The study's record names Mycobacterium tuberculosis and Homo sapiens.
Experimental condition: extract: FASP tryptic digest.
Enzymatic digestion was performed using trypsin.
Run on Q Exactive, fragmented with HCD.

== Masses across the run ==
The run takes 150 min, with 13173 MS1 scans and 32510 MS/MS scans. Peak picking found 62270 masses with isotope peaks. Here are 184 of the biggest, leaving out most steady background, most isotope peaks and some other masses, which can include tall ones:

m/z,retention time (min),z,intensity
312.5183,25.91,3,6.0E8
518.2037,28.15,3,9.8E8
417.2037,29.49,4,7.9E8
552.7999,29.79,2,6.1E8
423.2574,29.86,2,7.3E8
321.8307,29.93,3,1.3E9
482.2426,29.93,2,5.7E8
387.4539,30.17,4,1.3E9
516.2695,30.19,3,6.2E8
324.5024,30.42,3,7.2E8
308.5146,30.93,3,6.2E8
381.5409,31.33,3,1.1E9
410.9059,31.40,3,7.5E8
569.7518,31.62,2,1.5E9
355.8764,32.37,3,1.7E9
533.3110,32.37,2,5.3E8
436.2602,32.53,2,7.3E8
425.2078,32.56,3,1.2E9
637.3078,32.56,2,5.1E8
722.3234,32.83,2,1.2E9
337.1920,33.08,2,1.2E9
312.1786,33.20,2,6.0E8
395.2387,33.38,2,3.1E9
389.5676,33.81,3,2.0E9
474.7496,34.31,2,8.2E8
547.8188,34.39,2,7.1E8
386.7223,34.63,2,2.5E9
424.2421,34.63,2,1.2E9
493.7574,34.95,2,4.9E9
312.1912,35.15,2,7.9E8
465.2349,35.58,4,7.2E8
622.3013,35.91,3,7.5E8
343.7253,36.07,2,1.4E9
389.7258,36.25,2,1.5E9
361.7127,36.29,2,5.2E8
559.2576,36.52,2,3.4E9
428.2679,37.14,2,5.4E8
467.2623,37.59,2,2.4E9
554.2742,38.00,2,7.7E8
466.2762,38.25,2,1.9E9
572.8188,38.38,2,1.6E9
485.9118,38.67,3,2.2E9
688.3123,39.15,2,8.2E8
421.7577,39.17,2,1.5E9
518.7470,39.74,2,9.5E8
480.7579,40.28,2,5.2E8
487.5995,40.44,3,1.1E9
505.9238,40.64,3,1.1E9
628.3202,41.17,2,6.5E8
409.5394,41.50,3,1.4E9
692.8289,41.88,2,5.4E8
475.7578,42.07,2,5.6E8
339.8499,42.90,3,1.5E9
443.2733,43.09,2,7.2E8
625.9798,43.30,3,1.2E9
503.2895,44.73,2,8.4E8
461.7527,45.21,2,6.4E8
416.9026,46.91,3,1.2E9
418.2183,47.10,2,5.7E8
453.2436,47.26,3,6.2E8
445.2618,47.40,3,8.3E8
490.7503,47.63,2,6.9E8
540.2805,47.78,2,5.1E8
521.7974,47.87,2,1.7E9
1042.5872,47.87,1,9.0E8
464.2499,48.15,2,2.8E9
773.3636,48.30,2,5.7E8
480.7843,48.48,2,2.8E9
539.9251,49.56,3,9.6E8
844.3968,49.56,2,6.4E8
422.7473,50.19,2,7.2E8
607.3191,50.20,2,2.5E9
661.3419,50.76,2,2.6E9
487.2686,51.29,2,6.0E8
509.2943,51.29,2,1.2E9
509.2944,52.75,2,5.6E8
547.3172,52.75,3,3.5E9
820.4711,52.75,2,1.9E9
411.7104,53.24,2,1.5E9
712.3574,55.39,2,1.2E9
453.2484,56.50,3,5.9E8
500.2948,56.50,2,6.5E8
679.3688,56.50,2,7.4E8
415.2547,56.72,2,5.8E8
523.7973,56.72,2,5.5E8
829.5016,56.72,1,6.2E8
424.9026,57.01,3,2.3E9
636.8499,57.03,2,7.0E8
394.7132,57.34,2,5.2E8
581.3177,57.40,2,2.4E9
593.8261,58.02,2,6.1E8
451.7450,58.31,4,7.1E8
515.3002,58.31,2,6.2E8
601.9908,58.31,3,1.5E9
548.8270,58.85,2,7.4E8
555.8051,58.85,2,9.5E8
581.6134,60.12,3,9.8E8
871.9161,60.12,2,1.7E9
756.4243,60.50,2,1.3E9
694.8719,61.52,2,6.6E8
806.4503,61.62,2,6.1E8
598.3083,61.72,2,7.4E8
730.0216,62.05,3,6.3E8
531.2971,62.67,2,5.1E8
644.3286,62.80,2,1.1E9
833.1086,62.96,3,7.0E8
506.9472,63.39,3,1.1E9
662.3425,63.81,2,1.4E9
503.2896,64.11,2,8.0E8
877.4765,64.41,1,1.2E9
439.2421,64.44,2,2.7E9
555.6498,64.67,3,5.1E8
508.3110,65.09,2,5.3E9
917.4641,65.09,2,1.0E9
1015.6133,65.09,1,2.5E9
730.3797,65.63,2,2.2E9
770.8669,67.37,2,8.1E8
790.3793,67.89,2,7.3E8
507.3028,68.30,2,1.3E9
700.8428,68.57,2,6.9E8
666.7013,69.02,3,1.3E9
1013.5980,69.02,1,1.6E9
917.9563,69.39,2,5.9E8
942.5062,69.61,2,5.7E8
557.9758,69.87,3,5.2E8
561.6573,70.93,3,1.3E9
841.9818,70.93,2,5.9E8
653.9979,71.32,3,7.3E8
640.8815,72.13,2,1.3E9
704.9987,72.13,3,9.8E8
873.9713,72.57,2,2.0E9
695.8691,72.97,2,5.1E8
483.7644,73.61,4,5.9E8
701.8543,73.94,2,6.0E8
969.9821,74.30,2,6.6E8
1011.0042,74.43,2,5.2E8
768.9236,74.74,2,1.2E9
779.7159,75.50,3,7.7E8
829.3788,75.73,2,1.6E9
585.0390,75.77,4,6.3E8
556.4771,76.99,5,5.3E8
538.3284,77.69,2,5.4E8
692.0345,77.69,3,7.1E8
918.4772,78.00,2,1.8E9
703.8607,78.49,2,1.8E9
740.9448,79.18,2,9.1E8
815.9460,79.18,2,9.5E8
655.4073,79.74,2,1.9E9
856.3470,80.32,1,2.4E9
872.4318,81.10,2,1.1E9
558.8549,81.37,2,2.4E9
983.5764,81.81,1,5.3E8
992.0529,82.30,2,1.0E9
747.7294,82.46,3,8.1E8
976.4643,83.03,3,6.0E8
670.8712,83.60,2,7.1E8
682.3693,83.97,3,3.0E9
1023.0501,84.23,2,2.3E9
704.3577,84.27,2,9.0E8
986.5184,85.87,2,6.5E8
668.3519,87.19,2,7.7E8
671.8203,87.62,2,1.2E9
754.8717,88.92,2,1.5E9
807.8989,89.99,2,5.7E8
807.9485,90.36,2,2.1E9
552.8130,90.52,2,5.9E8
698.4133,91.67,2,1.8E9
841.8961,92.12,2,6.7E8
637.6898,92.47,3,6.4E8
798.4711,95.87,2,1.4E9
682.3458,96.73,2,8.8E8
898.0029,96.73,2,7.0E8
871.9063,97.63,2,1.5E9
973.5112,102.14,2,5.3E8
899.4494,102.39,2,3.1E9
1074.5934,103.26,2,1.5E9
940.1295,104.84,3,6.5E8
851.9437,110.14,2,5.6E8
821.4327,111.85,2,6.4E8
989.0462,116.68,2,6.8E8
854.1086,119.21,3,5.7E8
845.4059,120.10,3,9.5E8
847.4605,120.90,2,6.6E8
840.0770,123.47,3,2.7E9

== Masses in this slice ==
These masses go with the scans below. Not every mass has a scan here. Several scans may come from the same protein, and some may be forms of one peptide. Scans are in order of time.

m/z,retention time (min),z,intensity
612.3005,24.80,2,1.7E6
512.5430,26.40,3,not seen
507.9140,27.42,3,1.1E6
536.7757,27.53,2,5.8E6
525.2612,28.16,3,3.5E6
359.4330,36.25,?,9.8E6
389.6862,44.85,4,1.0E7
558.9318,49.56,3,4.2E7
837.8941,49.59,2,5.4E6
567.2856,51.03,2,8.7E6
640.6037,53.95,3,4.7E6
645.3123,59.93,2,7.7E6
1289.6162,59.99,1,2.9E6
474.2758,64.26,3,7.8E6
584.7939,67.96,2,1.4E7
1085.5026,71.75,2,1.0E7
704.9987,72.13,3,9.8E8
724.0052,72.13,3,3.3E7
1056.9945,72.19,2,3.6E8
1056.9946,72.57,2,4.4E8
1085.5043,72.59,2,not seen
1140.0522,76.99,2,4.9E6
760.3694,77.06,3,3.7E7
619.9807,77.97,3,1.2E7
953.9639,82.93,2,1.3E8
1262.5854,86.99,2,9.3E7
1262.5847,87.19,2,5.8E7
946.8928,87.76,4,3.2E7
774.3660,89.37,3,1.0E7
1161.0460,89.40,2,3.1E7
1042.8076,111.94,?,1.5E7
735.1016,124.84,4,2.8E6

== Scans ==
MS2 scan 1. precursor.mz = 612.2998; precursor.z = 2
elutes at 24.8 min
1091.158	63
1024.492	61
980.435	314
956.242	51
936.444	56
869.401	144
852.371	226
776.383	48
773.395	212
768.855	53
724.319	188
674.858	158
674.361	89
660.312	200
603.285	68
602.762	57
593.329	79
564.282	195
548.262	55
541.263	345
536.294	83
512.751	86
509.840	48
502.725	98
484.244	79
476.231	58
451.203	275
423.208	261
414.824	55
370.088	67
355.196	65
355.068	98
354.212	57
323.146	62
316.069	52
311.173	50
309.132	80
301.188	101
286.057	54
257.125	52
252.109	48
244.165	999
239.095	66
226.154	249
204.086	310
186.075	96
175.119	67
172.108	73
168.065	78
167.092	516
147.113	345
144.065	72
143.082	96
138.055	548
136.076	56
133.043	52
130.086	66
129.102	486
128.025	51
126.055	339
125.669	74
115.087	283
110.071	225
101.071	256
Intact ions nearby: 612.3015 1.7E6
Sequences that fit:
* AAGGH(+57.02)LC(+57.02)QQPK: high, 85%
* anything else: very low, 15%
Annotation: 101.071: Q immonium, 110.071: H immonium, 115.087: a2, 129.102: y1-H2O, 130.086: y1-NH3, 133.043: C(cam) immonium, 143.082: b2, 147.113: y1, 172.108: a3, 226.154: y2-H2O, 244.165: y2, 252.109: int. GH(+57.02), 257.125: b4, 309.132: int. GGH(+57.02), 354.212: y3-H2O, 355.196: y3-NH3, 423.208: a5, 451.203: b5, 484.244: y7++, 512.751: y8++, 536.294: a6, 541.263: y9++, 564.282: b6, 660.312: y5, 724.319: b7, 773.395: y6, 852.371: b8, 980.435: b9, 1024.492: y8

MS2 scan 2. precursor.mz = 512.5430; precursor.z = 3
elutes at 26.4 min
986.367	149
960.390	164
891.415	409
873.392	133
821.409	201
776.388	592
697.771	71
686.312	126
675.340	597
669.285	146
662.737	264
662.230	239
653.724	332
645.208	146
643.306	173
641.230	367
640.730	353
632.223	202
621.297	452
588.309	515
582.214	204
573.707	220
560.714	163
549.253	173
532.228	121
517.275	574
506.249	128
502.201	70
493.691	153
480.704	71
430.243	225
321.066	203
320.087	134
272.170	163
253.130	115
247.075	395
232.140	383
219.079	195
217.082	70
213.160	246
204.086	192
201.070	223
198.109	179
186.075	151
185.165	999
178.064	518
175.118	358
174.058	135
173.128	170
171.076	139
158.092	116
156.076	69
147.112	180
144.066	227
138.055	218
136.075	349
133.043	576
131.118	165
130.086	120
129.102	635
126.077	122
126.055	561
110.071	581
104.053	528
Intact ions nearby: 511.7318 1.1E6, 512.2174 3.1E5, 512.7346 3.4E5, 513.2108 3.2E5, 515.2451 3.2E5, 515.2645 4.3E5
Sequences that fit:
* VLC(+57.02)C(+57.02)SDDHC(+57.02)R(+0.98)GR: high, 90%
Annotation: 110.071: H immonium, 133.043: C(cam) immonium, 158.092: y1-NH3, 175.118: y1, 185.165: a2, 213.160: b2, 232.140: y2, 493.691: y8-NH3++, 502.201: y8++, 532.228: y4-NH3, 549.253: y4, 573.707: y9-NH3++, 582.214: y9++, 653.724: y10-NH3++, 662.230: y10++, 662.737: y10++ 13C, 669.285: y5-NH3, 686.312: y5, 986.367: y8-NH3

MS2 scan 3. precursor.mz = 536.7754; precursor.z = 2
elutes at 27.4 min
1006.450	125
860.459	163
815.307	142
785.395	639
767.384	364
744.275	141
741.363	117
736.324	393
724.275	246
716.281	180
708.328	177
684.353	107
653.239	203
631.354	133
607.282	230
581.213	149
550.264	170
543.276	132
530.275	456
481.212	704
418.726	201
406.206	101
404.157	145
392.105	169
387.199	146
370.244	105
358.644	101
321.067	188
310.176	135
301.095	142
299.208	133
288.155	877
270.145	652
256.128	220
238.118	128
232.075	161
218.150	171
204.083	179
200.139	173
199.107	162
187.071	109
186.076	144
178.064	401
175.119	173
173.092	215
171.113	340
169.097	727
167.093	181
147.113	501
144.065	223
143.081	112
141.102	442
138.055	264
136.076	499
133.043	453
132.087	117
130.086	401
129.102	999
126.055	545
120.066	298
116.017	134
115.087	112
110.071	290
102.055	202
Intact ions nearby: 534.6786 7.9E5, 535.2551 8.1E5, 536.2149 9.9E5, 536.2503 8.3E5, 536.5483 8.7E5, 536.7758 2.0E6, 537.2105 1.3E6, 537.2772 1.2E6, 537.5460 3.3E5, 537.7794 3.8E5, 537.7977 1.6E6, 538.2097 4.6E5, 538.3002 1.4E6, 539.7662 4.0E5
Sequences that fit:
* KAVAC(+57.02)PGTPAT: very high, 99%
Annotation: 102.055: y1-H2O, 120.066: y1, 133.043: C(cam) immonium, 173.092: y2-H2O, 200.139: b2, 238.118: int. PGT-H2O, 256.128: int. PGT, 270.145: y3-H2O, 288.155: y3, 299.208: b3, 370.244: b4, 530.275: b5, 543.276: y6, 684.353: b7, 767.384: b8-H2O, 785.395: b8

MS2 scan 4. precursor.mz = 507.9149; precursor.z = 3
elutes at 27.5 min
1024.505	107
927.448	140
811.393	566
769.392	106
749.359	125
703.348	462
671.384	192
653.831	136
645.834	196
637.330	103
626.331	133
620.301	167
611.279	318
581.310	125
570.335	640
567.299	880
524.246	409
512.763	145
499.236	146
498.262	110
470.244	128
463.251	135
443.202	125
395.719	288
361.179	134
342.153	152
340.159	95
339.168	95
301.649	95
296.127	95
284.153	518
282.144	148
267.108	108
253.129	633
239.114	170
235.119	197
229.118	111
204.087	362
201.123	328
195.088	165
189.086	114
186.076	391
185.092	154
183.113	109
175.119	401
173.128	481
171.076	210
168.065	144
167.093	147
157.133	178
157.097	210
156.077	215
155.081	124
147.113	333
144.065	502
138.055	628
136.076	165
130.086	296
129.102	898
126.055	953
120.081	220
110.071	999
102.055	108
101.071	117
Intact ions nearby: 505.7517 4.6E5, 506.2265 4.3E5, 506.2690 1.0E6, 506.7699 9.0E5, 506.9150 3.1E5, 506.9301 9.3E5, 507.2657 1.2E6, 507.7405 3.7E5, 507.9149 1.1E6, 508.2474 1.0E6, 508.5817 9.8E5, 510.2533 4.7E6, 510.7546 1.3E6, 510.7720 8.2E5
Sequences that fit:
* ESPPSPGTTTPGHTR: moderate, 80%
* anything else: very low, 20%
Annotation: 102.055: a1, 110.071: H immonium, 175.119: y1, 189.086: a2, 282.144: int. SPP, 284.153: y5++, 296.127: b3-H2O, 339.168: int. PSPG, 470.244: y4, 512.763: y10++, 567.299: y5, 769.392: y7, 927.448: y9, 1024.505: y10

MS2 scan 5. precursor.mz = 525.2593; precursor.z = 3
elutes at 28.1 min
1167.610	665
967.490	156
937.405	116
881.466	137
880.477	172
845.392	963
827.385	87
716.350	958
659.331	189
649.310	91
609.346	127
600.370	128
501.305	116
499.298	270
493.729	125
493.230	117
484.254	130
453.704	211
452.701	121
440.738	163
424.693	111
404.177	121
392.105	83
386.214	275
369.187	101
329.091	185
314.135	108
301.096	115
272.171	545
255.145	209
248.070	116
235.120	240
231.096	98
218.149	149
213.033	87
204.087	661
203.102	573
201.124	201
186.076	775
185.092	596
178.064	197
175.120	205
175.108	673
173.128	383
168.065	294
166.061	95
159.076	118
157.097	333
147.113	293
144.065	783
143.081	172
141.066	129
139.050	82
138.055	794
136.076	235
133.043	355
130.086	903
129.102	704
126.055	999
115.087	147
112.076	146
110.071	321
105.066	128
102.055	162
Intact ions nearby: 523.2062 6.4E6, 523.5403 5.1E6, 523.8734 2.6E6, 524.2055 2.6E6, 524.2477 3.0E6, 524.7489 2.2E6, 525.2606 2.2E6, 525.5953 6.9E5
Sequences that fit:
* SLSPSSPHTVR with O-linked sugar of composition HexNAc2 (+406.159 Da) (unlocalised): high, 90%
Annotation: 110.071: H immonium, 138.055: HexNAc fragment, 144.065: HexNAc fragment, 168.065: HexNAc-2H2O, 173.128: a2, 175.120: y1, 186.076: HexNAc-H2O, 201.124: b2, 204.087: HexNAc, 440.738: y8++, 484.254: y9++, 609.346: y5, 880.477: y8, 967.490: y9, 1167.610: Y0

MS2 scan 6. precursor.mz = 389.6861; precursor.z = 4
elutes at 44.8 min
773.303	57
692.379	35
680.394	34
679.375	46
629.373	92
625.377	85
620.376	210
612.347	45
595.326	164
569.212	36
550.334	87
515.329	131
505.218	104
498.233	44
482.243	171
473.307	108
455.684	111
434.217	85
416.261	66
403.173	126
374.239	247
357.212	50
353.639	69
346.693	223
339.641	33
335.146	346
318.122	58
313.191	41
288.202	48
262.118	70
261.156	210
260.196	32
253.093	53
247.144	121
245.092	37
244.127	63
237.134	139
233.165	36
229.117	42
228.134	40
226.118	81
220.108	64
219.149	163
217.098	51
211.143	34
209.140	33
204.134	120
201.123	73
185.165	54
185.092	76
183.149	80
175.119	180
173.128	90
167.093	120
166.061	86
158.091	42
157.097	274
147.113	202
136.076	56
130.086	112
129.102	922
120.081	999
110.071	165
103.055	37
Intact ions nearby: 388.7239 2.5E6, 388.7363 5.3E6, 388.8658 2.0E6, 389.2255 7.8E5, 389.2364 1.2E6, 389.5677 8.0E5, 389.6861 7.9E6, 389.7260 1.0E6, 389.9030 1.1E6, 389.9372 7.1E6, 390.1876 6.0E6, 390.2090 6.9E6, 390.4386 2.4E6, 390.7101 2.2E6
Sequences that fit:
* VHC(+57.02)DVH(+57.02)FGLVC(+57.02)R: low, 45%
* VHC(+57.02)D(+57.02)VHFGLVC(+57.02)R: very low, 25%
* anything else: very low, 30%
Localization is not certain.
Annotation (top candidate): 110.071: H immonium, 120.081: F immonium, 158.091: y1-NH3, 175.119: y1, 209.140: a2, 237.134: b2, 318.122: y2-NH3, 335.146: y2, 403.173: b6++, 434.217: y3, 505.218: b8++, 569.212: int. C(+57.02)DVH(+57.02)

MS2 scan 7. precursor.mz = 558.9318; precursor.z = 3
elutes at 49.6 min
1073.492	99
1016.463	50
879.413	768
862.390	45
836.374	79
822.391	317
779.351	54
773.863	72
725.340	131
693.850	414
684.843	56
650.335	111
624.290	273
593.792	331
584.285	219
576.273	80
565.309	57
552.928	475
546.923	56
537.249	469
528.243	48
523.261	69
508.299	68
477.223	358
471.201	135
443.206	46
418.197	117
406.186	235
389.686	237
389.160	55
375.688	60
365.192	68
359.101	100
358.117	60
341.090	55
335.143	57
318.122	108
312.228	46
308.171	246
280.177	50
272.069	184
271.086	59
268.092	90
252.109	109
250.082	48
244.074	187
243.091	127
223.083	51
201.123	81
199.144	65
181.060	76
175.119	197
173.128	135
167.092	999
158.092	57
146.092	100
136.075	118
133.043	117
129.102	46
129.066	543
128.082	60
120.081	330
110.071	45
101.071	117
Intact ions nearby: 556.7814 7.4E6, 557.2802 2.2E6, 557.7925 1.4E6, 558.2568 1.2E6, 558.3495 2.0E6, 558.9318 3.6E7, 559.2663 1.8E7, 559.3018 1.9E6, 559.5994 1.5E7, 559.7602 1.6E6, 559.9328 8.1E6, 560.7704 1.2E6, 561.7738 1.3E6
Sequences that fit:
* QC(+57.02)SILH(+57.02)GPTFAAC(+57.02)R: high, 90%
Annotation: 101.071: a1, 110.071: H immonium, 120.081: F immonium, 133.043: C(cam) immonium, 158.092: y1-NH3, 173.128: int. SI-CO, 175.119: y1, 201.123: int. SI, 252.109: int. H(+57.02)G, 271.086: b2-H2O, 272.069: b2-NH3, 280.177: int. LH(+57.02)-CO, 308.171: int. LH(+57.02), 318.122: y2-NH3, 358.117: b3-H2O, 359.101: b3-NH3, 365.192: int. LH(+57.02)G, 389.160: y3-NH3, 389.686: b6-H2O++, 406.186: y3, 418.197: b7-H2O++, 471.201: b4-H2O, 477.223: y4, 528.243: y9-H2O++, 537.249: y9++, 552.928: precursor-H2O+++, 584.285: b5-H2O, 593.792: y10++, 624.290: y5, 650.335: y11++, 684.843: y12-H2O++, 693.850: y12++, 725.340: y6, 773.863: y13++, 779.351: b6-NH3, 822.391: y7, 836.374: b7-NH3, 862.390: y8-NH3, 879.413: y8, 1073.492: y9

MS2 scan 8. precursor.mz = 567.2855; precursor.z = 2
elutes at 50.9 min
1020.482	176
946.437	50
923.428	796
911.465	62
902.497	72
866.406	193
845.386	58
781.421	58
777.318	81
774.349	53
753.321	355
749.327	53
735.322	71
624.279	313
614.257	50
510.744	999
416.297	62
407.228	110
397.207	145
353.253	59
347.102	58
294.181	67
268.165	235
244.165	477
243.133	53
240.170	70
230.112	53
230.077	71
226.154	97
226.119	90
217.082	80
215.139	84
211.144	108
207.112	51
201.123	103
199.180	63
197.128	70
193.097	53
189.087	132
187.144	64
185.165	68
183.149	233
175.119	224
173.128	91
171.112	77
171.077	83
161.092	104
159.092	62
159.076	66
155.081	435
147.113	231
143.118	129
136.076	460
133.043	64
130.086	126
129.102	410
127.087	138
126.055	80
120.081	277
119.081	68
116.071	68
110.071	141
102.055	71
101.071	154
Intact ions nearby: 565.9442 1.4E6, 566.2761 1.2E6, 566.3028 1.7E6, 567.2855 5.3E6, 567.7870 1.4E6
Sequences that fit:
* LPGLEGC(+57.02)YPK: very high, 99%
Annotation: 102.055: E immonium, 127.087: int. PG-CO, 129.102: y1-H2O, 130.086: y1-NH3, 133.043: C(cam) immonium, 136.076: Y immonium, 143.118: int. GL-CO, 147.113: y1, 155.081: int. PG, 171.112: int. GL, 183.149: a2, 211.144: b2, 215.139: int. LE-CO, 226.154: y2-H2O, 240.170: a3, 243.133: int. LE, 244.165: y2, 268.165: b3, 347.102: int. EGC(+57.02), 397.207: int. PGLE, 407.228: y3, 510.744: y9++, 614.257: int. PGLEGC(+57.02), 624.279: y5, 753.321: y6, 866.406: y7, 923.428: y8, 1020.482: y9

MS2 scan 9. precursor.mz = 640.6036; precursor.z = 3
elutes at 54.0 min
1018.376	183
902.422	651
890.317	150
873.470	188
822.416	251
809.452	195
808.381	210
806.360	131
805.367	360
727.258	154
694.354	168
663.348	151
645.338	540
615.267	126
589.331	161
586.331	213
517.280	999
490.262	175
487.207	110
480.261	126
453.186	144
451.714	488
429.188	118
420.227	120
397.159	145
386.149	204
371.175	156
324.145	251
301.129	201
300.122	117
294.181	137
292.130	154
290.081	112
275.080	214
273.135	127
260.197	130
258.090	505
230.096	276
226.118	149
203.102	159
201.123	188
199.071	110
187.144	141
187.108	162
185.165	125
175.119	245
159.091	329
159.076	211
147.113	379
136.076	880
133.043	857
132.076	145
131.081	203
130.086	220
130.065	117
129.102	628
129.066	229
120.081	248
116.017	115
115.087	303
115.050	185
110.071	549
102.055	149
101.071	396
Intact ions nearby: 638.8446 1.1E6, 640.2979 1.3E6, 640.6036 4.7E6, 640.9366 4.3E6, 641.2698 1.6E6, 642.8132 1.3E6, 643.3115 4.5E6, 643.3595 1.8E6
Sequences that fit:
* GGC(+57.02)EWHYQPC(+57.02)GAPC(+57.02)LK: very high, 99%
Annotation: 101.071: Q immonium, 102.055: E immonium, 110.071: H immonium, 115.050: b2, 129.066: int. GA, 129.102: y1-H2O, 130.086: y1-NH3, 133.043: C(cam) immonium, 136.076: Y immonium, 147.113: y1, 159.091: W immonium, 226.118: int. QP, 230.096: int. PC(+57.02)-CO, 258.090: int. PC(+57.02), 260.197: y2, 273.135: int. HY-CO, 275.080: b3, 290.081: int. C(+57.02)E, 292.130: int. YQ, 301.129: int. HY, 324.145: int. WH, 371.175: int. PC(+57.02)L, 386.149: int. QPC(+57.02), 420.227: y3, 429.188: int. HYQ, 451.714: y8++, 453.186: int. EWH, 487.207: int. WHY, 517.280: y4, 615.267: int. WHYQ, 645.338: y6, 727.258: b6, 805.367: y7, 890.317: b7, 902.422: y8, 1018.376: b8

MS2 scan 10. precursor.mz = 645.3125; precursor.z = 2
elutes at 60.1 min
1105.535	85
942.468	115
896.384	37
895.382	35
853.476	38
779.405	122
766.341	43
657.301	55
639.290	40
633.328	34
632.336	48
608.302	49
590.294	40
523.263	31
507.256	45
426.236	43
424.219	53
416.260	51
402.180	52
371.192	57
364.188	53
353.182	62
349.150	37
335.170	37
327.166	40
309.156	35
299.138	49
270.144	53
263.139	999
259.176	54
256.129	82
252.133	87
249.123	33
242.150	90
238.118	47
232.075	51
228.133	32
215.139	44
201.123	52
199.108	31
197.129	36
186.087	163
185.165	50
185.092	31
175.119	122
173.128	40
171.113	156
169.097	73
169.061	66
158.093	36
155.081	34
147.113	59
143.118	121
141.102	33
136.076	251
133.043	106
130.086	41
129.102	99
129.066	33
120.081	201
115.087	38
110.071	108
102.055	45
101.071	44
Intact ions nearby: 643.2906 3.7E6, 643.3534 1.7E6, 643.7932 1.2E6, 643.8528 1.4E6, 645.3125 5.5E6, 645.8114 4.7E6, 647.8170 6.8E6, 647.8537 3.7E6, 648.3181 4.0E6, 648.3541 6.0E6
Sequences that fit:
* AVAC(+57.02)PGTPATTPF: very high, 99%
Annotation: 120.081: F immonium, 133.043: C(cam) immonium, 143.118: a2, 171.113: b2, 238.118: int. PGT-H2O, 242.150: b3, 252.133: int. TPA-H2O, 256.129: int. PGT, 263.139: y2, 270.144: int. TPA, 327.166: int. GTPA, 353.182: int. PGTP, 364.188: y3, 371.192: int. TPAT, 402.180: b4, 424.219: int. PGTPA, 633.328: y6, 639.290: b7-H2O, 657.301: b7

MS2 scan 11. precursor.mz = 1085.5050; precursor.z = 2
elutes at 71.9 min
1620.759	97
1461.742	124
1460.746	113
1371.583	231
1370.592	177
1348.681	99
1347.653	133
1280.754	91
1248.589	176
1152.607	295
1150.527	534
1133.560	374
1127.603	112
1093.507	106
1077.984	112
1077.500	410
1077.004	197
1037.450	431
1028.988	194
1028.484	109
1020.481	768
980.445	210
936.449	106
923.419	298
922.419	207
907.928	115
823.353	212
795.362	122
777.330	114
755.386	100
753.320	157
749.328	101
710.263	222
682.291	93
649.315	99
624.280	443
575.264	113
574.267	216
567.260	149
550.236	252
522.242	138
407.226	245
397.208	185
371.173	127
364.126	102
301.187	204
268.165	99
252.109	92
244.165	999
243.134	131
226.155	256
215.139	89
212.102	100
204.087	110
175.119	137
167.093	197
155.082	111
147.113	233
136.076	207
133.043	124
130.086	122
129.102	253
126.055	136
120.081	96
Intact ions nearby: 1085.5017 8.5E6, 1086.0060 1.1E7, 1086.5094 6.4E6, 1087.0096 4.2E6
Compared with scan 8, this peptide measures about 1036.44 Da heavier. The peaks in common include that scan's y1, y2, y3, y5, y6, y8 and y9.
Sequences that fit:
* NPSGH(+57.02)C(+57.02)LVDLPGLEGC(+57.02)YPK: high, 90%
Annotation: 129.102: y1-H2O, 130.086: y1-NH3, 133.043: C(cam) immonium, 136.076: Y immonium, 147.113: y1, 155.082: int. PG, 212.102: b2, 215.139: int. LE-CO, 226.155: y2-H2O, 243.134: int. LE, 244.165: y2, 252.109: int. GH(+57.02), 268.165: int. LPG, 397.208: int. PGLE, 407.226: y3, 522.242: a5, 550.236: b5, 567.260: y4, 624.280: y5, 710.263: b6, 753.320: y6, 823.353: b7, 907.928: y15++, 922.419: b8, 923.419: y8, 936.449: y16++, 1020.481: y9, 1028.484: y18++, 1028.988: y18++ 13C, 1037.450: b9, 1077.004: precursor-NH3++, 1077.500: precursor-NH3++ 13C, 1133.560: y10, 1150.527: b10, 1248.589: y11, 1347.653: y12, 1460.746: y13, 1461.742: y13 13C, 1620.759: y14

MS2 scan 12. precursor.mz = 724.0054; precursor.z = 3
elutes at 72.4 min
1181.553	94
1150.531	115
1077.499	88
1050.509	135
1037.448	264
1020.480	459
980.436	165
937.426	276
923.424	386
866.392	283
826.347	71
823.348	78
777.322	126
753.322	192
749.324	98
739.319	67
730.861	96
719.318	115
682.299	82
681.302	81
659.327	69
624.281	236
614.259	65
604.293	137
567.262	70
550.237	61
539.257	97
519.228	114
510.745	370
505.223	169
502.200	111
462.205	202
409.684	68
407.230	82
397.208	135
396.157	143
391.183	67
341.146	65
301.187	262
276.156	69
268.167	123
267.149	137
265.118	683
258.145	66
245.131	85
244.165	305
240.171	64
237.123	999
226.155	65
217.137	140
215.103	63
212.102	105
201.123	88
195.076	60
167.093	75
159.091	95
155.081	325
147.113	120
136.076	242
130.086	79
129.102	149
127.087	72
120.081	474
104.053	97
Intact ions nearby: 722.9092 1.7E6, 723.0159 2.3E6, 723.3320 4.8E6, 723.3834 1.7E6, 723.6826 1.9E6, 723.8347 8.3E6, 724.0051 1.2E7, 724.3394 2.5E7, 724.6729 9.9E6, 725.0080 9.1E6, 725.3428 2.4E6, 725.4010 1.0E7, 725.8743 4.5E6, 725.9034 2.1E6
Same neutral mass as scan 11, in a different charge state. Recurring here: scan 11's y1, y2, y3, y4, y5, y6, y8 and y9.
Sequences that fit:
* NPSGH(+57.02)C(+57.02)LVDLPGLEGC(+57.02)YPK: moderate, 70%
* anything else: very low, 30%
Annotation: 129.102: y1-H2O, 130.086: y1-NH3, 136.076: Y immonium, 147.113: y1, 195.076: b2-NH3, 212.102: b2, 226.155: y2-H2O, 244.165: y2, 268.167: int. LPG, 397.208: int. PGLE, 407.230: y3, 510.745: y9++, 519.228: b9++, 550.237: b5, 567.262: y4, 614.259: int. PGLEGC(+57.02), 624.281: y5, 753.322: y6, 823.348: b7, 923.424: y8, 1020.480: y9, 1037.448: b9, 1150.531: b10

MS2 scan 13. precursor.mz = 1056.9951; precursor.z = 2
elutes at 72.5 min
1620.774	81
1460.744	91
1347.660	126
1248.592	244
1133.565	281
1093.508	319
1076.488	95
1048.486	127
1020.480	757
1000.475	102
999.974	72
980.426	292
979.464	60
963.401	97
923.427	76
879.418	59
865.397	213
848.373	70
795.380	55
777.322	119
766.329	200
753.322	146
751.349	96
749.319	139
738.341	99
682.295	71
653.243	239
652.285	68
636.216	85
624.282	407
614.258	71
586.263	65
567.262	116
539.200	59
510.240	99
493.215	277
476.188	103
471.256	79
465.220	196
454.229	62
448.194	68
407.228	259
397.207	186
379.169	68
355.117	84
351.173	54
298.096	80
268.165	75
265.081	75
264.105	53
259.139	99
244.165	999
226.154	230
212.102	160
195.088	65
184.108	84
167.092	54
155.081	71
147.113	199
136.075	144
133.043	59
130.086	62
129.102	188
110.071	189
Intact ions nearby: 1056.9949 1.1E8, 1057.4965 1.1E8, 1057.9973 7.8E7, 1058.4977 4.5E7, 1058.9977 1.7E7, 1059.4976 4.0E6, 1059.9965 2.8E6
Against scan 11, this peptide measures about 57.02 Da lighter. Shared peaks include scan 11's y6, y8, y9, y10, y11, y12, y13 and y14. Moved by the same mass: scan 11's b5 to 493.215, b6 to 653.243, b7 to 766.329, b8 to 865.397, b9 to 980.426.
Sequences that fit:
* NPSGHC(+57.02)LVDLPGLEGC(+57.02)YPK: very high, 99%
Annotation: 110.071: H immonium, 129.102: y1-H2O, 130.086: y1-NH3, 133.043: C(cam) immonium, 136.075: Y immonium, 147.113: y1, 155.081: int. PG, 167.092: int. GH-CO, 184.108: a2, 195.088: int. GH, 212.102: b2, 226.154: y2-H2O, 244.165: y2, 268.165: int. LPG, 298.096: int. HC(+57.02), 355.117: int. GHC(+57.02), 379.169: int. PSGH, 397.207: int. PGLE, 407.228: y3, 454.229: int. PGLEG, 465.220: a5, 476.188: b5-NH3, 493.215: b5, 539.200: int. PSGHC(+57.02), 567.262: y4, 614.258: int. PGLEGC(+57.02), 624.282: y5, 636.216: b6-NH3, 652.285: int. PSGHC(+57.02)L, 653.243: b6, 753.322: y6, 766.329: b7, 848.373: b8-NH3, 865.397: b8, 879.418: y15++, 923.427: y8, 963.401: b9-NH3, 980.426: b9, 999.974: y18++, 1000.475: y18++ 13C, 1020.480: y9, 1048.486: precursor-NH3++, 1076.488: b10-NH3, 1093.508: b10, 1133.565: y10, 1248.592: y11, 1347.660: y12, 1460.744: y13, 1620.774: y14

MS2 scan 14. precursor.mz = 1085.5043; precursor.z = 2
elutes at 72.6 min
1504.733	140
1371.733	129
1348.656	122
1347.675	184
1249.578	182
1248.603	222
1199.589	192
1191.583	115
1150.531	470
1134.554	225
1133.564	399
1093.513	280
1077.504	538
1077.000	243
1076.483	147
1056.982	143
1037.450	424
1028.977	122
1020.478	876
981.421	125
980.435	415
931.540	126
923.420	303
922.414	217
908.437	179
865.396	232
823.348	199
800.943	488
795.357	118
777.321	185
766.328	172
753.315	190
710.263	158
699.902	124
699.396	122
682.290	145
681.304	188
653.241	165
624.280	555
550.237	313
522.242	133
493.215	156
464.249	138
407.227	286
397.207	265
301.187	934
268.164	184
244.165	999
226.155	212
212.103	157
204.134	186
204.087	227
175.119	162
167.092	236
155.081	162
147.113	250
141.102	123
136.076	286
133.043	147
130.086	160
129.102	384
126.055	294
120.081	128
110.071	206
Sequences that fit: not identified

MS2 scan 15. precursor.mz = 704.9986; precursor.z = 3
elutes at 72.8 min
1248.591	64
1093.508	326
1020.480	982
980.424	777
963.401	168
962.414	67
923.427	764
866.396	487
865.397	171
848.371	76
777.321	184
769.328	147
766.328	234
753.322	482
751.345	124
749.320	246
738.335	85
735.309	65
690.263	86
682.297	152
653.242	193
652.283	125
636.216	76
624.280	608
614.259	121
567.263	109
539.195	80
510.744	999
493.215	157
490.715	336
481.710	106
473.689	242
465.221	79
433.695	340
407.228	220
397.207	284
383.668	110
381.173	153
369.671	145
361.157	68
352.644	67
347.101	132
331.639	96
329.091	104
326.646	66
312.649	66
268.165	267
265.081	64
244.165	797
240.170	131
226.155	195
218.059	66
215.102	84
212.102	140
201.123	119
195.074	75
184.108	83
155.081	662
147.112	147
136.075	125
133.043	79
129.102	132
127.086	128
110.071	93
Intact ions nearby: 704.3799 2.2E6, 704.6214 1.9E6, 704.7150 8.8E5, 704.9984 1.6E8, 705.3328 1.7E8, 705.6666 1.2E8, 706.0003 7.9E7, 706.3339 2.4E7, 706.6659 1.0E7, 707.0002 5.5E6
Same neutral mass as scan 13, at another charge and at about the same time. Shared peaks include scan 13's y2, y3, y4, y5, y6, y8, y9 and y11.
Sequences that fit:
* NPSGHC(+57.02)LVDLPGLEGC(+57.02)YPK: very high, 99%
Annotation: 110.071: H immonium, 127.086: int. PG-CO, 129.102: y1-H2O, 133.043: C(cam) immonium, 136.075: Y immonium, 147.112: y1, 155.081: int. PG, 184.108: a2, 195.074: b2-NH3, 212.102: b2, 215.102: int. VD, 218.059: int. GC(+57.02), 226.155: y2-H2O, 244.165: y2, 268.165: int. LPG, 329.091: int. EGC(+57.02)-H2O, 347.101: int. EGC(+57.02), 383.668: b7++, 397.207: int. PGLE, 407.228: y3, 465.221: a5, 481.710: b9-H2O++, 490.715: b9++, 493.215: b5, 510.744: y9++, 567.263: y4, 614.259: int. PGLEGC(+57.02), 624.280: y5, 636.216: b6-NH3, 652.283: int. PSGHC(+57.02)L, 653.242: b6, 735.309: y6-H2O, 738.335: a7, 753.322: y6, 766.328: b7, 848.371: b8-NH3, 865.397: b8, 923.427: y8, 962.414: b9-H2O, 963.401: b9-NH3, 980.424: b9, 1020.480: y9, 1093.508: b10, 1248.591: y11

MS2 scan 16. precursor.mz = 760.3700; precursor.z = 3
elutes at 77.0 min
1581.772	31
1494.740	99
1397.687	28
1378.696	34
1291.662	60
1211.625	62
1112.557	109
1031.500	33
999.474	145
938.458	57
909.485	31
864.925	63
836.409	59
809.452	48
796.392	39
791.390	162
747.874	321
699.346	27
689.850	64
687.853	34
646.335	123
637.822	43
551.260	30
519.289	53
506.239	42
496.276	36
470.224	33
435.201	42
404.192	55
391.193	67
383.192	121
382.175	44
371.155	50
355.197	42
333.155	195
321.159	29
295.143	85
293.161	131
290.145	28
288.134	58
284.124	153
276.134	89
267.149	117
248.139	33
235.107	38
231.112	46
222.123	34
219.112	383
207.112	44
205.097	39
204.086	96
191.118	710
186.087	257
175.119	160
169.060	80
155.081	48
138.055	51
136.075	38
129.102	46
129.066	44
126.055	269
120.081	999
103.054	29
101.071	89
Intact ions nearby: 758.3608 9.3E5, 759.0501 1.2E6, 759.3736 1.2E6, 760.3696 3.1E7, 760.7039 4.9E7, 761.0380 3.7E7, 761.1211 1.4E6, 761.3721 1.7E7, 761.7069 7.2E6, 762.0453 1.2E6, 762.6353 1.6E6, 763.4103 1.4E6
Sequences that fit:
* AFGQFFSPGEVIYN(+203.08)KTDR: high, 90%
Annotation: 101.071: Q immonium, 120.081: F immonium, 136.075: Y immonium, 155.081: int. PG, 175.119: y1, 186.087: int. GQ, 191.118: a2, 205.097: int. FG, 207.112: int. FS-CO, 219.112: b2, 235.107: int. FS, 248.139: a3, 267.149: int. FF-CO, 276.134: b3, 284.124: int. PGE, 290.145: y2, 295.143: int. FF, 333.155: int. FGQ, 371.155: int. SPGE, 382.175: int. FFS, 383.192: int. PGEV, 391.193: y3, 404.192: b4, 496.276: int. PGEVI, 519.289: y4, 551.260: b5, 699.346: y10++, 747.874: y11++, 791.390: y12++, 836.409: y5, 864.925: y13++, 938.458: y14++, 999.474: y6, 1112.557: y7, 1211.625: y8, 1397.687: y10, 1494.740: y11, 1581.772: y12

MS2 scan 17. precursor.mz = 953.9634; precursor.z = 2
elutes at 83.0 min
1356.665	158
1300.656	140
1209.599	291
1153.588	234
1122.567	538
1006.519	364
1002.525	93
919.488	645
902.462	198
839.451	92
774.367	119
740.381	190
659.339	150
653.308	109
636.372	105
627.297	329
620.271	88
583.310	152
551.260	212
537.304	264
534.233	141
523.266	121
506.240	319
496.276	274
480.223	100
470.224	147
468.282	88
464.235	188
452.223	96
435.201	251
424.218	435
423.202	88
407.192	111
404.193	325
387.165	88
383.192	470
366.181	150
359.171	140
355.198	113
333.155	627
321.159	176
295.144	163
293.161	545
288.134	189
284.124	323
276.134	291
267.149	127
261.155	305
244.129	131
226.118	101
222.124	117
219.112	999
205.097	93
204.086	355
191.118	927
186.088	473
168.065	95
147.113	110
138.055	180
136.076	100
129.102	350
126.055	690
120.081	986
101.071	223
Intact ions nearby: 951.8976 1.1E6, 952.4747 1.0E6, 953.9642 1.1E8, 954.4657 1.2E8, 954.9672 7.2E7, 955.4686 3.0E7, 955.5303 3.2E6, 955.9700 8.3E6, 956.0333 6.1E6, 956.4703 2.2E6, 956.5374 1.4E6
Relative to scan 16, this peptide measures about 372.18 Da lighter. Shared peaks include scan 16's b2, b3, b4 and b5. Shifted by that mass: scan 16's y4 to 147.113 (y1 here), y12 to 1209.599 (y9 here).
Sequences that fit:
* AFGQFFS(+203.08)PGEVIYNK: moderate, 80%
* anything else: very low, 20%
Annotation: 101.071: Q immonium, 120.081: F immonium, 129.102: y1-H2O, 136.076: Y immonium, 147.113: y1, 186.088: int. GQ, 191.118: a2, 205.097: int. FG, 219.112: b2, 244.129: y2-NH3, 261.155: y2, 267.149: int. FF-CO, 276.134: b3, 284.124: int. PGE, 295.144: int. FF, 333.155: int. FGQ, 383.192: int. PGEV, 387.165: b4-NH3, 404.193: b4, 407.192: y3-NH3, 423.202: int. QFF, 424.218: y3, 480.223: int. FGQF, 496.276: int. PGEVI, 523.266: a5, 534.233: b5-NH3, 537.304: y4, 551.260: b5, 636.372: y5, 659.339: int. PGEVIY, 902.462: y8-NH3, 919.488: y8, 1209.599: y9, 1356.665: y10

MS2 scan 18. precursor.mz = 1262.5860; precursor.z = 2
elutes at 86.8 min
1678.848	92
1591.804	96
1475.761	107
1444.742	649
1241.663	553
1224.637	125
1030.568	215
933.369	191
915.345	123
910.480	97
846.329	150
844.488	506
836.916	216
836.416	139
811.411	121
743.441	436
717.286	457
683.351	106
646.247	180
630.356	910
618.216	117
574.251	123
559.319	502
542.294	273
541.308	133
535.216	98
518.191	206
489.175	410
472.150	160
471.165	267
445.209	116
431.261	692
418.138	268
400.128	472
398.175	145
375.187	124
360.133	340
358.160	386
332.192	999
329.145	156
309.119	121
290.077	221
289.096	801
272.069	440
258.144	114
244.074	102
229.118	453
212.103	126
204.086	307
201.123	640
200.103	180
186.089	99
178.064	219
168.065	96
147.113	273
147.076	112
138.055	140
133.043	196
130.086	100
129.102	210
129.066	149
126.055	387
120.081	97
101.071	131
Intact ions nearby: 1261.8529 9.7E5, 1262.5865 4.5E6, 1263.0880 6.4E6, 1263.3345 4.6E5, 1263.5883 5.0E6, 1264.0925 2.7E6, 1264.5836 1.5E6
Sequences that fit:
* DIEC(+57.02)QAESFPN(+203.08)WTLAQVGQK: moderate, 65%
* anything else: very low, 35%
Annotation: 101.071: Q immonium, 120.081: F immonium, 129.102: y1-H2O, 130.086: y1-NH3, 133.043: C(cam) immonium, 147.113: y1, 186.089: int. GQ, 200.103: int. QA, 201.123: a2, 229.118: b2, 258.144: y2-NH3, 289.096: int. C(+57.02)Q, 329.145: int. QAE, 332.192: y3, 358.160: b3, 360.133: int. C(+57.02)QA, 400.128: int. EC(+57.02)Q-H2O, 418.138: int. EC(+57.02)Q, 431.261: y4, 489.175: int. EC(+57.02)QA, 518.191: b4, 542.294: y5-NH3, 559.319: y5, 630.356: y6, 646.247: b5, 717.286: b6, 743.441: y7, 844.488: y8, 846.329: b7, 915.345: b8-H2O, 933.369: b8, 1030.568: y9, 1444.742: y11, 1591.804: y12, 1678.848: y13

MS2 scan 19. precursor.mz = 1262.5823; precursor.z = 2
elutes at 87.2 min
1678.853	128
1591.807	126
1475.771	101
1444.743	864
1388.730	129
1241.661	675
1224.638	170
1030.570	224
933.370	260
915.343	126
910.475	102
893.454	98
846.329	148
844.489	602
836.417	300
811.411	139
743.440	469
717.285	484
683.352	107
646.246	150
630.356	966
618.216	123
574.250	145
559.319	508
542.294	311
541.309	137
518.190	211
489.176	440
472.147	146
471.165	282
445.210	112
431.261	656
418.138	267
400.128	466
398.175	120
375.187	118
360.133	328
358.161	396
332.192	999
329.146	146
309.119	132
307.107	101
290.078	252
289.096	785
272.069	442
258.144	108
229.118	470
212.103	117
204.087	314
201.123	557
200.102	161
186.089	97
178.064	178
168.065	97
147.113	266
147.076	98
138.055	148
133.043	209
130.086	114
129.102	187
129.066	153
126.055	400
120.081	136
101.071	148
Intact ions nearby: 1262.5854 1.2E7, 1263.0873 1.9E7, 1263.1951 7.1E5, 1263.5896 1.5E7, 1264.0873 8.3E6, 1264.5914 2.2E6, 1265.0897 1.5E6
Sequences that fit:
* DIEC(+57.02)QAESFPN(+203.08)WTLAQVGQK: low, 55%
* DIEC(+57.02)QAES(+203.08)FPNWTLAQVGQK: very low, 10%
* anything else: very low, 35%
Localization is not certain.
Annotation (top candidate): 101.071: Q immonium, 120.081: F immonium, 129.102: y1-H2O, 130.086: y1-NH3, 133.043: C(cam) immonium, 147.113: y1, 200.102: int. QA, 201.123: a2, 229.118: b2, 258.144: y2-NH3, 272.069: int. EC(+57.02)-H2O, 289.096: int. C(+57.02)Q, 290.078: int. EC(+57.02), 329.146: int. QAE, 332.192: y3, 358.161: b3, 360.133: int. C(+57.02)QA, 400.128: int. EC(+57.02)Q-H2O, 418.138: int. EC(+57.02)Q, 431.261: y4, 489.176: int. EC(+57.02)QA, 518.190: b4, 542.294: y5-NH3, 559.319: y5, 630.356: y6, 646.246: b5, 717.285: b6, 743.440: y7, 844.489: y8, 846.329: b7, 915.343: b8-H2O, 1030.570: y9, 1444.743: y11, 1591.807: y12, 1678.853: y13

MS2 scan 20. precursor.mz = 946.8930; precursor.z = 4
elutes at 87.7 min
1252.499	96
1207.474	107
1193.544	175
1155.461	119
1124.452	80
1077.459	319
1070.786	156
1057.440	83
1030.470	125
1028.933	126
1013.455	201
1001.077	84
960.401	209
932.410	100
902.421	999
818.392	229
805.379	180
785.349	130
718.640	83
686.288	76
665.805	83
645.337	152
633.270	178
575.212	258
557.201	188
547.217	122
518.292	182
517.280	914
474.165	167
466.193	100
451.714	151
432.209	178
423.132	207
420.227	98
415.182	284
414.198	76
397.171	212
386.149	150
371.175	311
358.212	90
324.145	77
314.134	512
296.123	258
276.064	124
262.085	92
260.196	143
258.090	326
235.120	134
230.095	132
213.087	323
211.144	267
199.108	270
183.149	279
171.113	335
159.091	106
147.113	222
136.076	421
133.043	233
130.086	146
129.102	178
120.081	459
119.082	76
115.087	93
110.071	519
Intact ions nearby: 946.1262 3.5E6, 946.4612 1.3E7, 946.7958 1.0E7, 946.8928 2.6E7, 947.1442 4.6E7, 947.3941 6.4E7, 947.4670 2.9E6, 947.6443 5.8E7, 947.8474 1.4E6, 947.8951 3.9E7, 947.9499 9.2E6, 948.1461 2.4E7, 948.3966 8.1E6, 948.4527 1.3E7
Against scan 9, this peptide measures about 1864.75 Da heavier. The peaks in common include scan 9's y1, y2, y3, y4, y6, y8 and y8++.
Sequences that fit:
* TPDTC(+57.02)PLFC(+57.02)DFYNPHGGC(+57.02)EWHYQPC(+57.02)GAPC(+57.02)LK: very high, 99%
Annotation: 110.071: H immonium, 120.081: F immonium, 129.102: y1-H2O, 130.086: y1-NH3, 133.043: C(cam) immonium, 136.076: Y immonium, 147.113: y1, 159.091: W immonium, 171.113: a2, 183.149: int. PL-CO, 199.108: b2, 211.144: int. PL, 213.087: int. PD, 230.095: int. C(+57.02)P-CO, 235.120: int. PH, 258.090: int. C(+57.02)P, 260.196: y2, 262.085: int. TC(+57.02), 276.064: int. C(+57.02)D, 296.123: b3-H2O, 314.134: b3, 324.145: int. WH, 358.212: int. PLF, 371.175: int. C(+57.02)PL, 386.149: int. QPC(+57.02), 397.171: b4-H2O, 415.182: b4, 420.227: y3, 423.132: int. FC(+57.02)D, 451.714: y8++, 474.165: int. PDTC(+57.02), 517.280: y4, 547.217: a5, 557.201: b5-H2O, 575.212: b5, 633.270: int. PLFC(+57.02)D, 645.337: y6, 665.805: y11++, 686.288: y17+++, 718.640: y18+++, 785.349: b7, 902.421: y8, 932.410: b8, 960.401: y16++, 1013.455: y9-NH3, 1028.933: y17++, 1070.786: y26+++, 1077.459: y18++, 1193.544: y10, 1207.474: b10

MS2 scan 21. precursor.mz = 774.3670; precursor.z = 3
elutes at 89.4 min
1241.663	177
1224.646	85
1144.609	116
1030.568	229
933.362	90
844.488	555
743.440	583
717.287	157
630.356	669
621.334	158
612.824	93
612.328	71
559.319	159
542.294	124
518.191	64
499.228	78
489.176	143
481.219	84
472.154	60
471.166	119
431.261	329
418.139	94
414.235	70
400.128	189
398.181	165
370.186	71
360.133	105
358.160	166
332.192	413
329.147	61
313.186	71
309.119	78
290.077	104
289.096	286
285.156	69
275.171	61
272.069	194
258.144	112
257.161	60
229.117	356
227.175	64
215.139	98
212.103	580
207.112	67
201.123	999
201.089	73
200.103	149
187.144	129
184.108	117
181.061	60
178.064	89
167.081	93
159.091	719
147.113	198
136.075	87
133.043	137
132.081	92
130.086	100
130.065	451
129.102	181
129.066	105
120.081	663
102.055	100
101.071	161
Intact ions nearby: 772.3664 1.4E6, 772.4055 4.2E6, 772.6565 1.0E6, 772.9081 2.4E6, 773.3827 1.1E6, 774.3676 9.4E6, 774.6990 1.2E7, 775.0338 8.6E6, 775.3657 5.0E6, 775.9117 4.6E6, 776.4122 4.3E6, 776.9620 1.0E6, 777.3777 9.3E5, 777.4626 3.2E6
Sequences that fit:
* DIEC(+57.02)QAESFPNWTLAQVGQK: very high, 99%
Annotation: 101.071: Q immonium, 102.055: E immonium, 120.081: F immonium, 129.102: y1-H2O, 130.086: y1-NH3, 133.043: C(cam) immonium, 147.113: y1, 159.091: W immonium, 184.108: int. PN-CO, 187.144: int. TL-CO, 200.103: int. QA, 201.089: int. AE, 201.123: a2, 212.103: int. PN, 215.139: int. TL, 229.117: b2, 257.161: y2-H2O, 258.144: y2-NH3, 275.171: y2, 285.156: int. QVG, 289.096: int. C(+57.02)Q, 313.186: int. LAQ, 329.147: int. QAE, 332.192: y3, 358.160: b3, 360.133: int. C(+57.02)QA, 398.181: int. PNW, 400.128: int. EC(+57.02)Q-H2O, 414.235: y4-NH3, 418.139: int. EC(+57.02)Q, 431.261: y4, 489.176: int. EC(+57.02)QA, 499.228: int. PNWT, 518.191: b4, 542.294: y5-NH3, 559.319: y5, 612.328: y11-H2O++, 612.824: y11-NH3++, 621.334: y11++, 630.356: y6, 717.287: b6, 743.440: y7, 844.488: y8, 933.362: b8, 1030.568: y9, 1144.609: y10, 1224.646: y11-NH3, 1241.663: y11

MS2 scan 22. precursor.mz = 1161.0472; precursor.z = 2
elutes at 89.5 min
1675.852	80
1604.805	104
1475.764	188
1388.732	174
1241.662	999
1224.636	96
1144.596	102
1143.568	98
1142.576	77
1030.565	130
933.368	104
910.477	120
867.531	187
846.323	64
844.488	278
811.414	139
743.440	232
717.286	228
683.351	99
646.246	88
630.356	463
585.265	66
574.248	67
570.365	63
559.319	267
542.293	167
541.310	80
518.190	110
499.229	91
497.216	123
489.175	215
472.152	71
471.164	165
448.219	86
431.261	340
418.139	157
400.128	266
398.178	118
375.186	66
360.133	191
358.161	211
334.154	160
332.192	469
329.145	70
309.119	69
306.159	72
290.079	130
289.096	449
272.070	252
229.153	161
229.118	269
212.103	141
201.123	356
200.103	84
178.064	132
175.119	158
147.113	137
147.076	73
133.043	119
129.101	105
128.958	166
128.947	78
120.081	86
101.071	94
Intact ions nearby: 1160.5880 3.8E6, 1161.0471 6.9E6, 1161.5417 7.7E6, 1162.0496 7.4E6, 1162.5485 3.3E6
The same neutral mass as scan 21, at another charge and at about the same time. Recurring here: scan 21's y3, y4, y5, y6, y7, y8, y9 and y11.
Sequences that fit:
* DIEC(+57.02)QAESFPNWTLAQVGQK: very high, 99%
Annotation: 101.071: Q immonium, 120.081: F immonium, 129.101: y1-H2O, 133.043: C(cam) immonium, 147.113: y1, 200.103: int. QA, 201.123: a2, 212.103: int. PN, 229.118: b2, 272.070: int. EC(+57.02)-H2O, 289.096: int. C(+57.02)Q, 290.079: int. EC(+57.02), 329.145: int. QAE, 332.192: y3, 358.161: b3, 360.133: int. C(+57.02)QA, 400.128: int. EC(+57.02)Q-H2O, 418.139: int. EC(+57.02)Q, 431.261: y4, 489.175: int. EC(+57.02)QA, 499.229: int. PNWT, 518.190: b4, 542.293: y5-NH3, 559.319: y5, 630.356: y6, 646.246: b5, 683.351: int. PNWTLA, 717.286: b6, 743.440: y7, 844.488: y8, 846.323: b7, 933.368: b8, 1030.565: y9, 1224.636: y11-NH3, 1241.662: y11, 1388.732: y12, 1475.764: y13, 1604.805: y14, 1675.852: y15

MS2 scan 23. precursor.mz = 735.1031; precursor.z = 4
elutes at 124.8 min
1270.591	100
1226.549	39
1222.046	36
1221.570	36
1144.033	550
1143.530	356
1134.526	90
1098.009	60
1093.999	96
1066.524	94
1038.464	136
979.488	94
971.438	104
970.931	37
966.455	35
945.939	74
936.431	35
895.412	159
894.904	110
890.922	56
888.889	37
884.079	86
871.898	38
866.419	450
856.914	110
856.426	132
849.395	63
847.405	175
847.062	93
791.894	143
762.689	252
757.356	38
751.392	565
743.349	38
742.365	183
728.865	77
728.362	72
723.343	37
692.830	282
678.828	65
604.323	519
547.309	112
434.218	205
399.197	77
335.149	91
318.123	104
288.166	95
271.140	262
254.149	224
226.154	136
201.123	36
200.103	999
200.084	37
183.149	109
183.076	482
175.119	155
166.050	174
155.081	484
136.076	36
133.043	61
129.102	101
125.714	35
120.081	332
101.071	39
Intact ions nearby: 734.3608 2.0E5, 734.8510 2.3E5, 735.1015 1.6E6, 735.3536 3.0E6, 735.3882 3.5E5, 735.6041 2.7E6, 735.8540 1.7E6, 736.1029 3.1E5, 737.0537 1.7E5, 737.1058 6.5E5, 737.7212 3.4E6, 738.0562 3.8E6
Sequences that fit:
* AQAQPGVPLGELGQVVEC(+57.02)SLDFGLVC(+57.02)R with a calcium ion in place of two protons (+37.947 Da) (unlocalised): high, 90%
Annotation: 101.071: Q immonium, 120.081: F immonium, 133.043: C(cam) immonium, 155.081: int. PG, 175.119: y1, 183.076: b2-NH3, 200.103: b2, 201.123: int. SL, 254.149: int. PGV, 271.140: b3, 318.123: y2-NH3, 335.149: y2, 399.197: b4, 434.218: y3, 604.323: y5, 751.392: y6, 849.395: y7-NH3, 866.419: y7, 1038.464: y18++, 1066.524: y9, 1134.526: y20-H2O++, 1143.530: y20++, 1144.033: y20++ 13C, 1221.570: y22++

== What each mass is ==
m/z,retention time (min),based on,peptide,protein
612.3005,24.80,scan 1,AAGGH(+57.02)LC(+57.02)QQPK,MUC5B
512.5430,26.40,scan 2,VLC(+57.02)C(+57.02)SDDHC(+57.02)R(+0.98)GR,MUC5B
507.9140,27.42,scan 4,ESPPSPGTTTPGHTR (uncertain),"MUC5B, if the peptide is right"
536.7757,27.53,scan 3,KAVAC(+57.02)PGTPAT,MUC5B
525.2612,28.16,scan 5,SLSPSSPHTVR + O-linked sugar of composition HexNAc2 (+406.159 Da) (site open),MUC5B
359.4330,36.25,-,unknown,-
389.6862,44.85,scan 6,VHC(+57.02)DVH(+57.02)FGLVC(+57.02)R (only a guess),"MUC5B, if the peptide is right"
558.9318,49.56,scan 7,QC(+57.02)SILH(+57.02)GPTFAAC(+57.02)R,MUC5B
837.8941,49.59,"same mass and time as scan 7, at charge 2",QC(+57.02)SILH(+57.02)GPTFAAC(+57.02)R,MUC5B
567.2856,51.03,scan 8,LPGLEGC(+57.02)YPK,MUC5B
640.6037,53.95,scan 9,GGC(+57.02)EWHYQPC(+57.02)GAPC(+57.02)LK,MUC5B
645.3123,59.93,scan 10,AVAC(+57.02)PGTPATTPF,MUC5B
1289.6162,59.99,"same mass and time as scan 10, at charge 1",AVAC(+57.02)PGTPATTPF,MUC5B
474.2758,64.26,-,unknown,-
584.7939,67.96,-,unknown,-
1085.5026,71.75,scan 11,NPSGH(+57.02)C(+57.02)LVDLPGLEGC(+57.02)YPK,MUC5B
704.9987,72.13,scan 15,NPSGHC(+57.02)LVDLPGLEGC(+57.02)YPK,MUC5B
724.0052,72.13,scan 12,NPSGH(+57.02)C(+57.02)LVDLPGLEGC(+57.02)YPK (uncertain),"MUC5B, if the peptide is right"
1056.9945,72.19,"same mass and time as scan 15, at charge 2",NPSGHC(+57.02)LVDLPGLEGC(+57.02)YPK,MUC5B
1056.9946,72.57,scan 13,NPSGHC(+57.02)LVDLPGLEGC(+57.02)YPK,MUC5B
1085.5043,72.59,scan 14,unknown,-
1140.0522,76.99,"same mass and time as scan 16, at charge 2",AFGQFFSPGEVIYN(+203.08)KTDR,MUC5B
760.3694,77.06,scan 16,AFGQFFSPGEVIYN(+203.08)KTDR,MUC5B
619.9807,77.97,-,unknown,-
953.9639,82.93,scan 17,AFGQFFS(+203.08)PGEVIYNK (uncertain),"MUC5B, if the peptide is right"
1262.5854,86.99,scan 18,DIEC(+57.02)QAESFPN(+203.08)WTLAQVGQK (uncertain),"MUC5B, if the peptide is right"
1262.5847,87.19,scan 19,DIEC(+57.02)QAESFPN(+203.08)WTLAQVGQK (uncertain),"MUC5B, if the peptide is right"
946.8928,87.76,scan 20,TPDTC(+57.02)PLFC(+57.02)DFYNPHGGC(+57.02)EWHYQPC(+57.02)GAPC(+57.02)LK,MUC5B
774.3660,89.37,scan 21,DIEC(+57.02)QAESFPNWTLAQVGQK,MUC5B
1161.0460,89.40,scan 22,DIEC(+57.02)QAESFPNWTLAQVGQK,MUC5B
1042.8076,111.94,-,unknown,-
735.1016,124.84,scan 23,"AQAQPGVPLGELGQVVEC(+57.02)SLDFGLVC(+57.02)R plus a calcium ion in place of two protons (+37.947 Da), site not determined",MUC5B

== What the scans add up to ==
- Scans 1, 2, 3, 5, 7, 8, 9, 10, 11, 13, 15, 16, 20, 21, 22 and 23: 13 peptides of Mucin-5B (MUC5B, Q9HC84). These scans cover residues 1084-1097, 1147-1177, 1181-1199, 1298-1311, 1535-1565, 1595-1606, 2758-2768, 4176-4202 and 4947-4964 of its 5762 residues. Scans 4, 6, 12, 17, 18 and 19 may belong here too.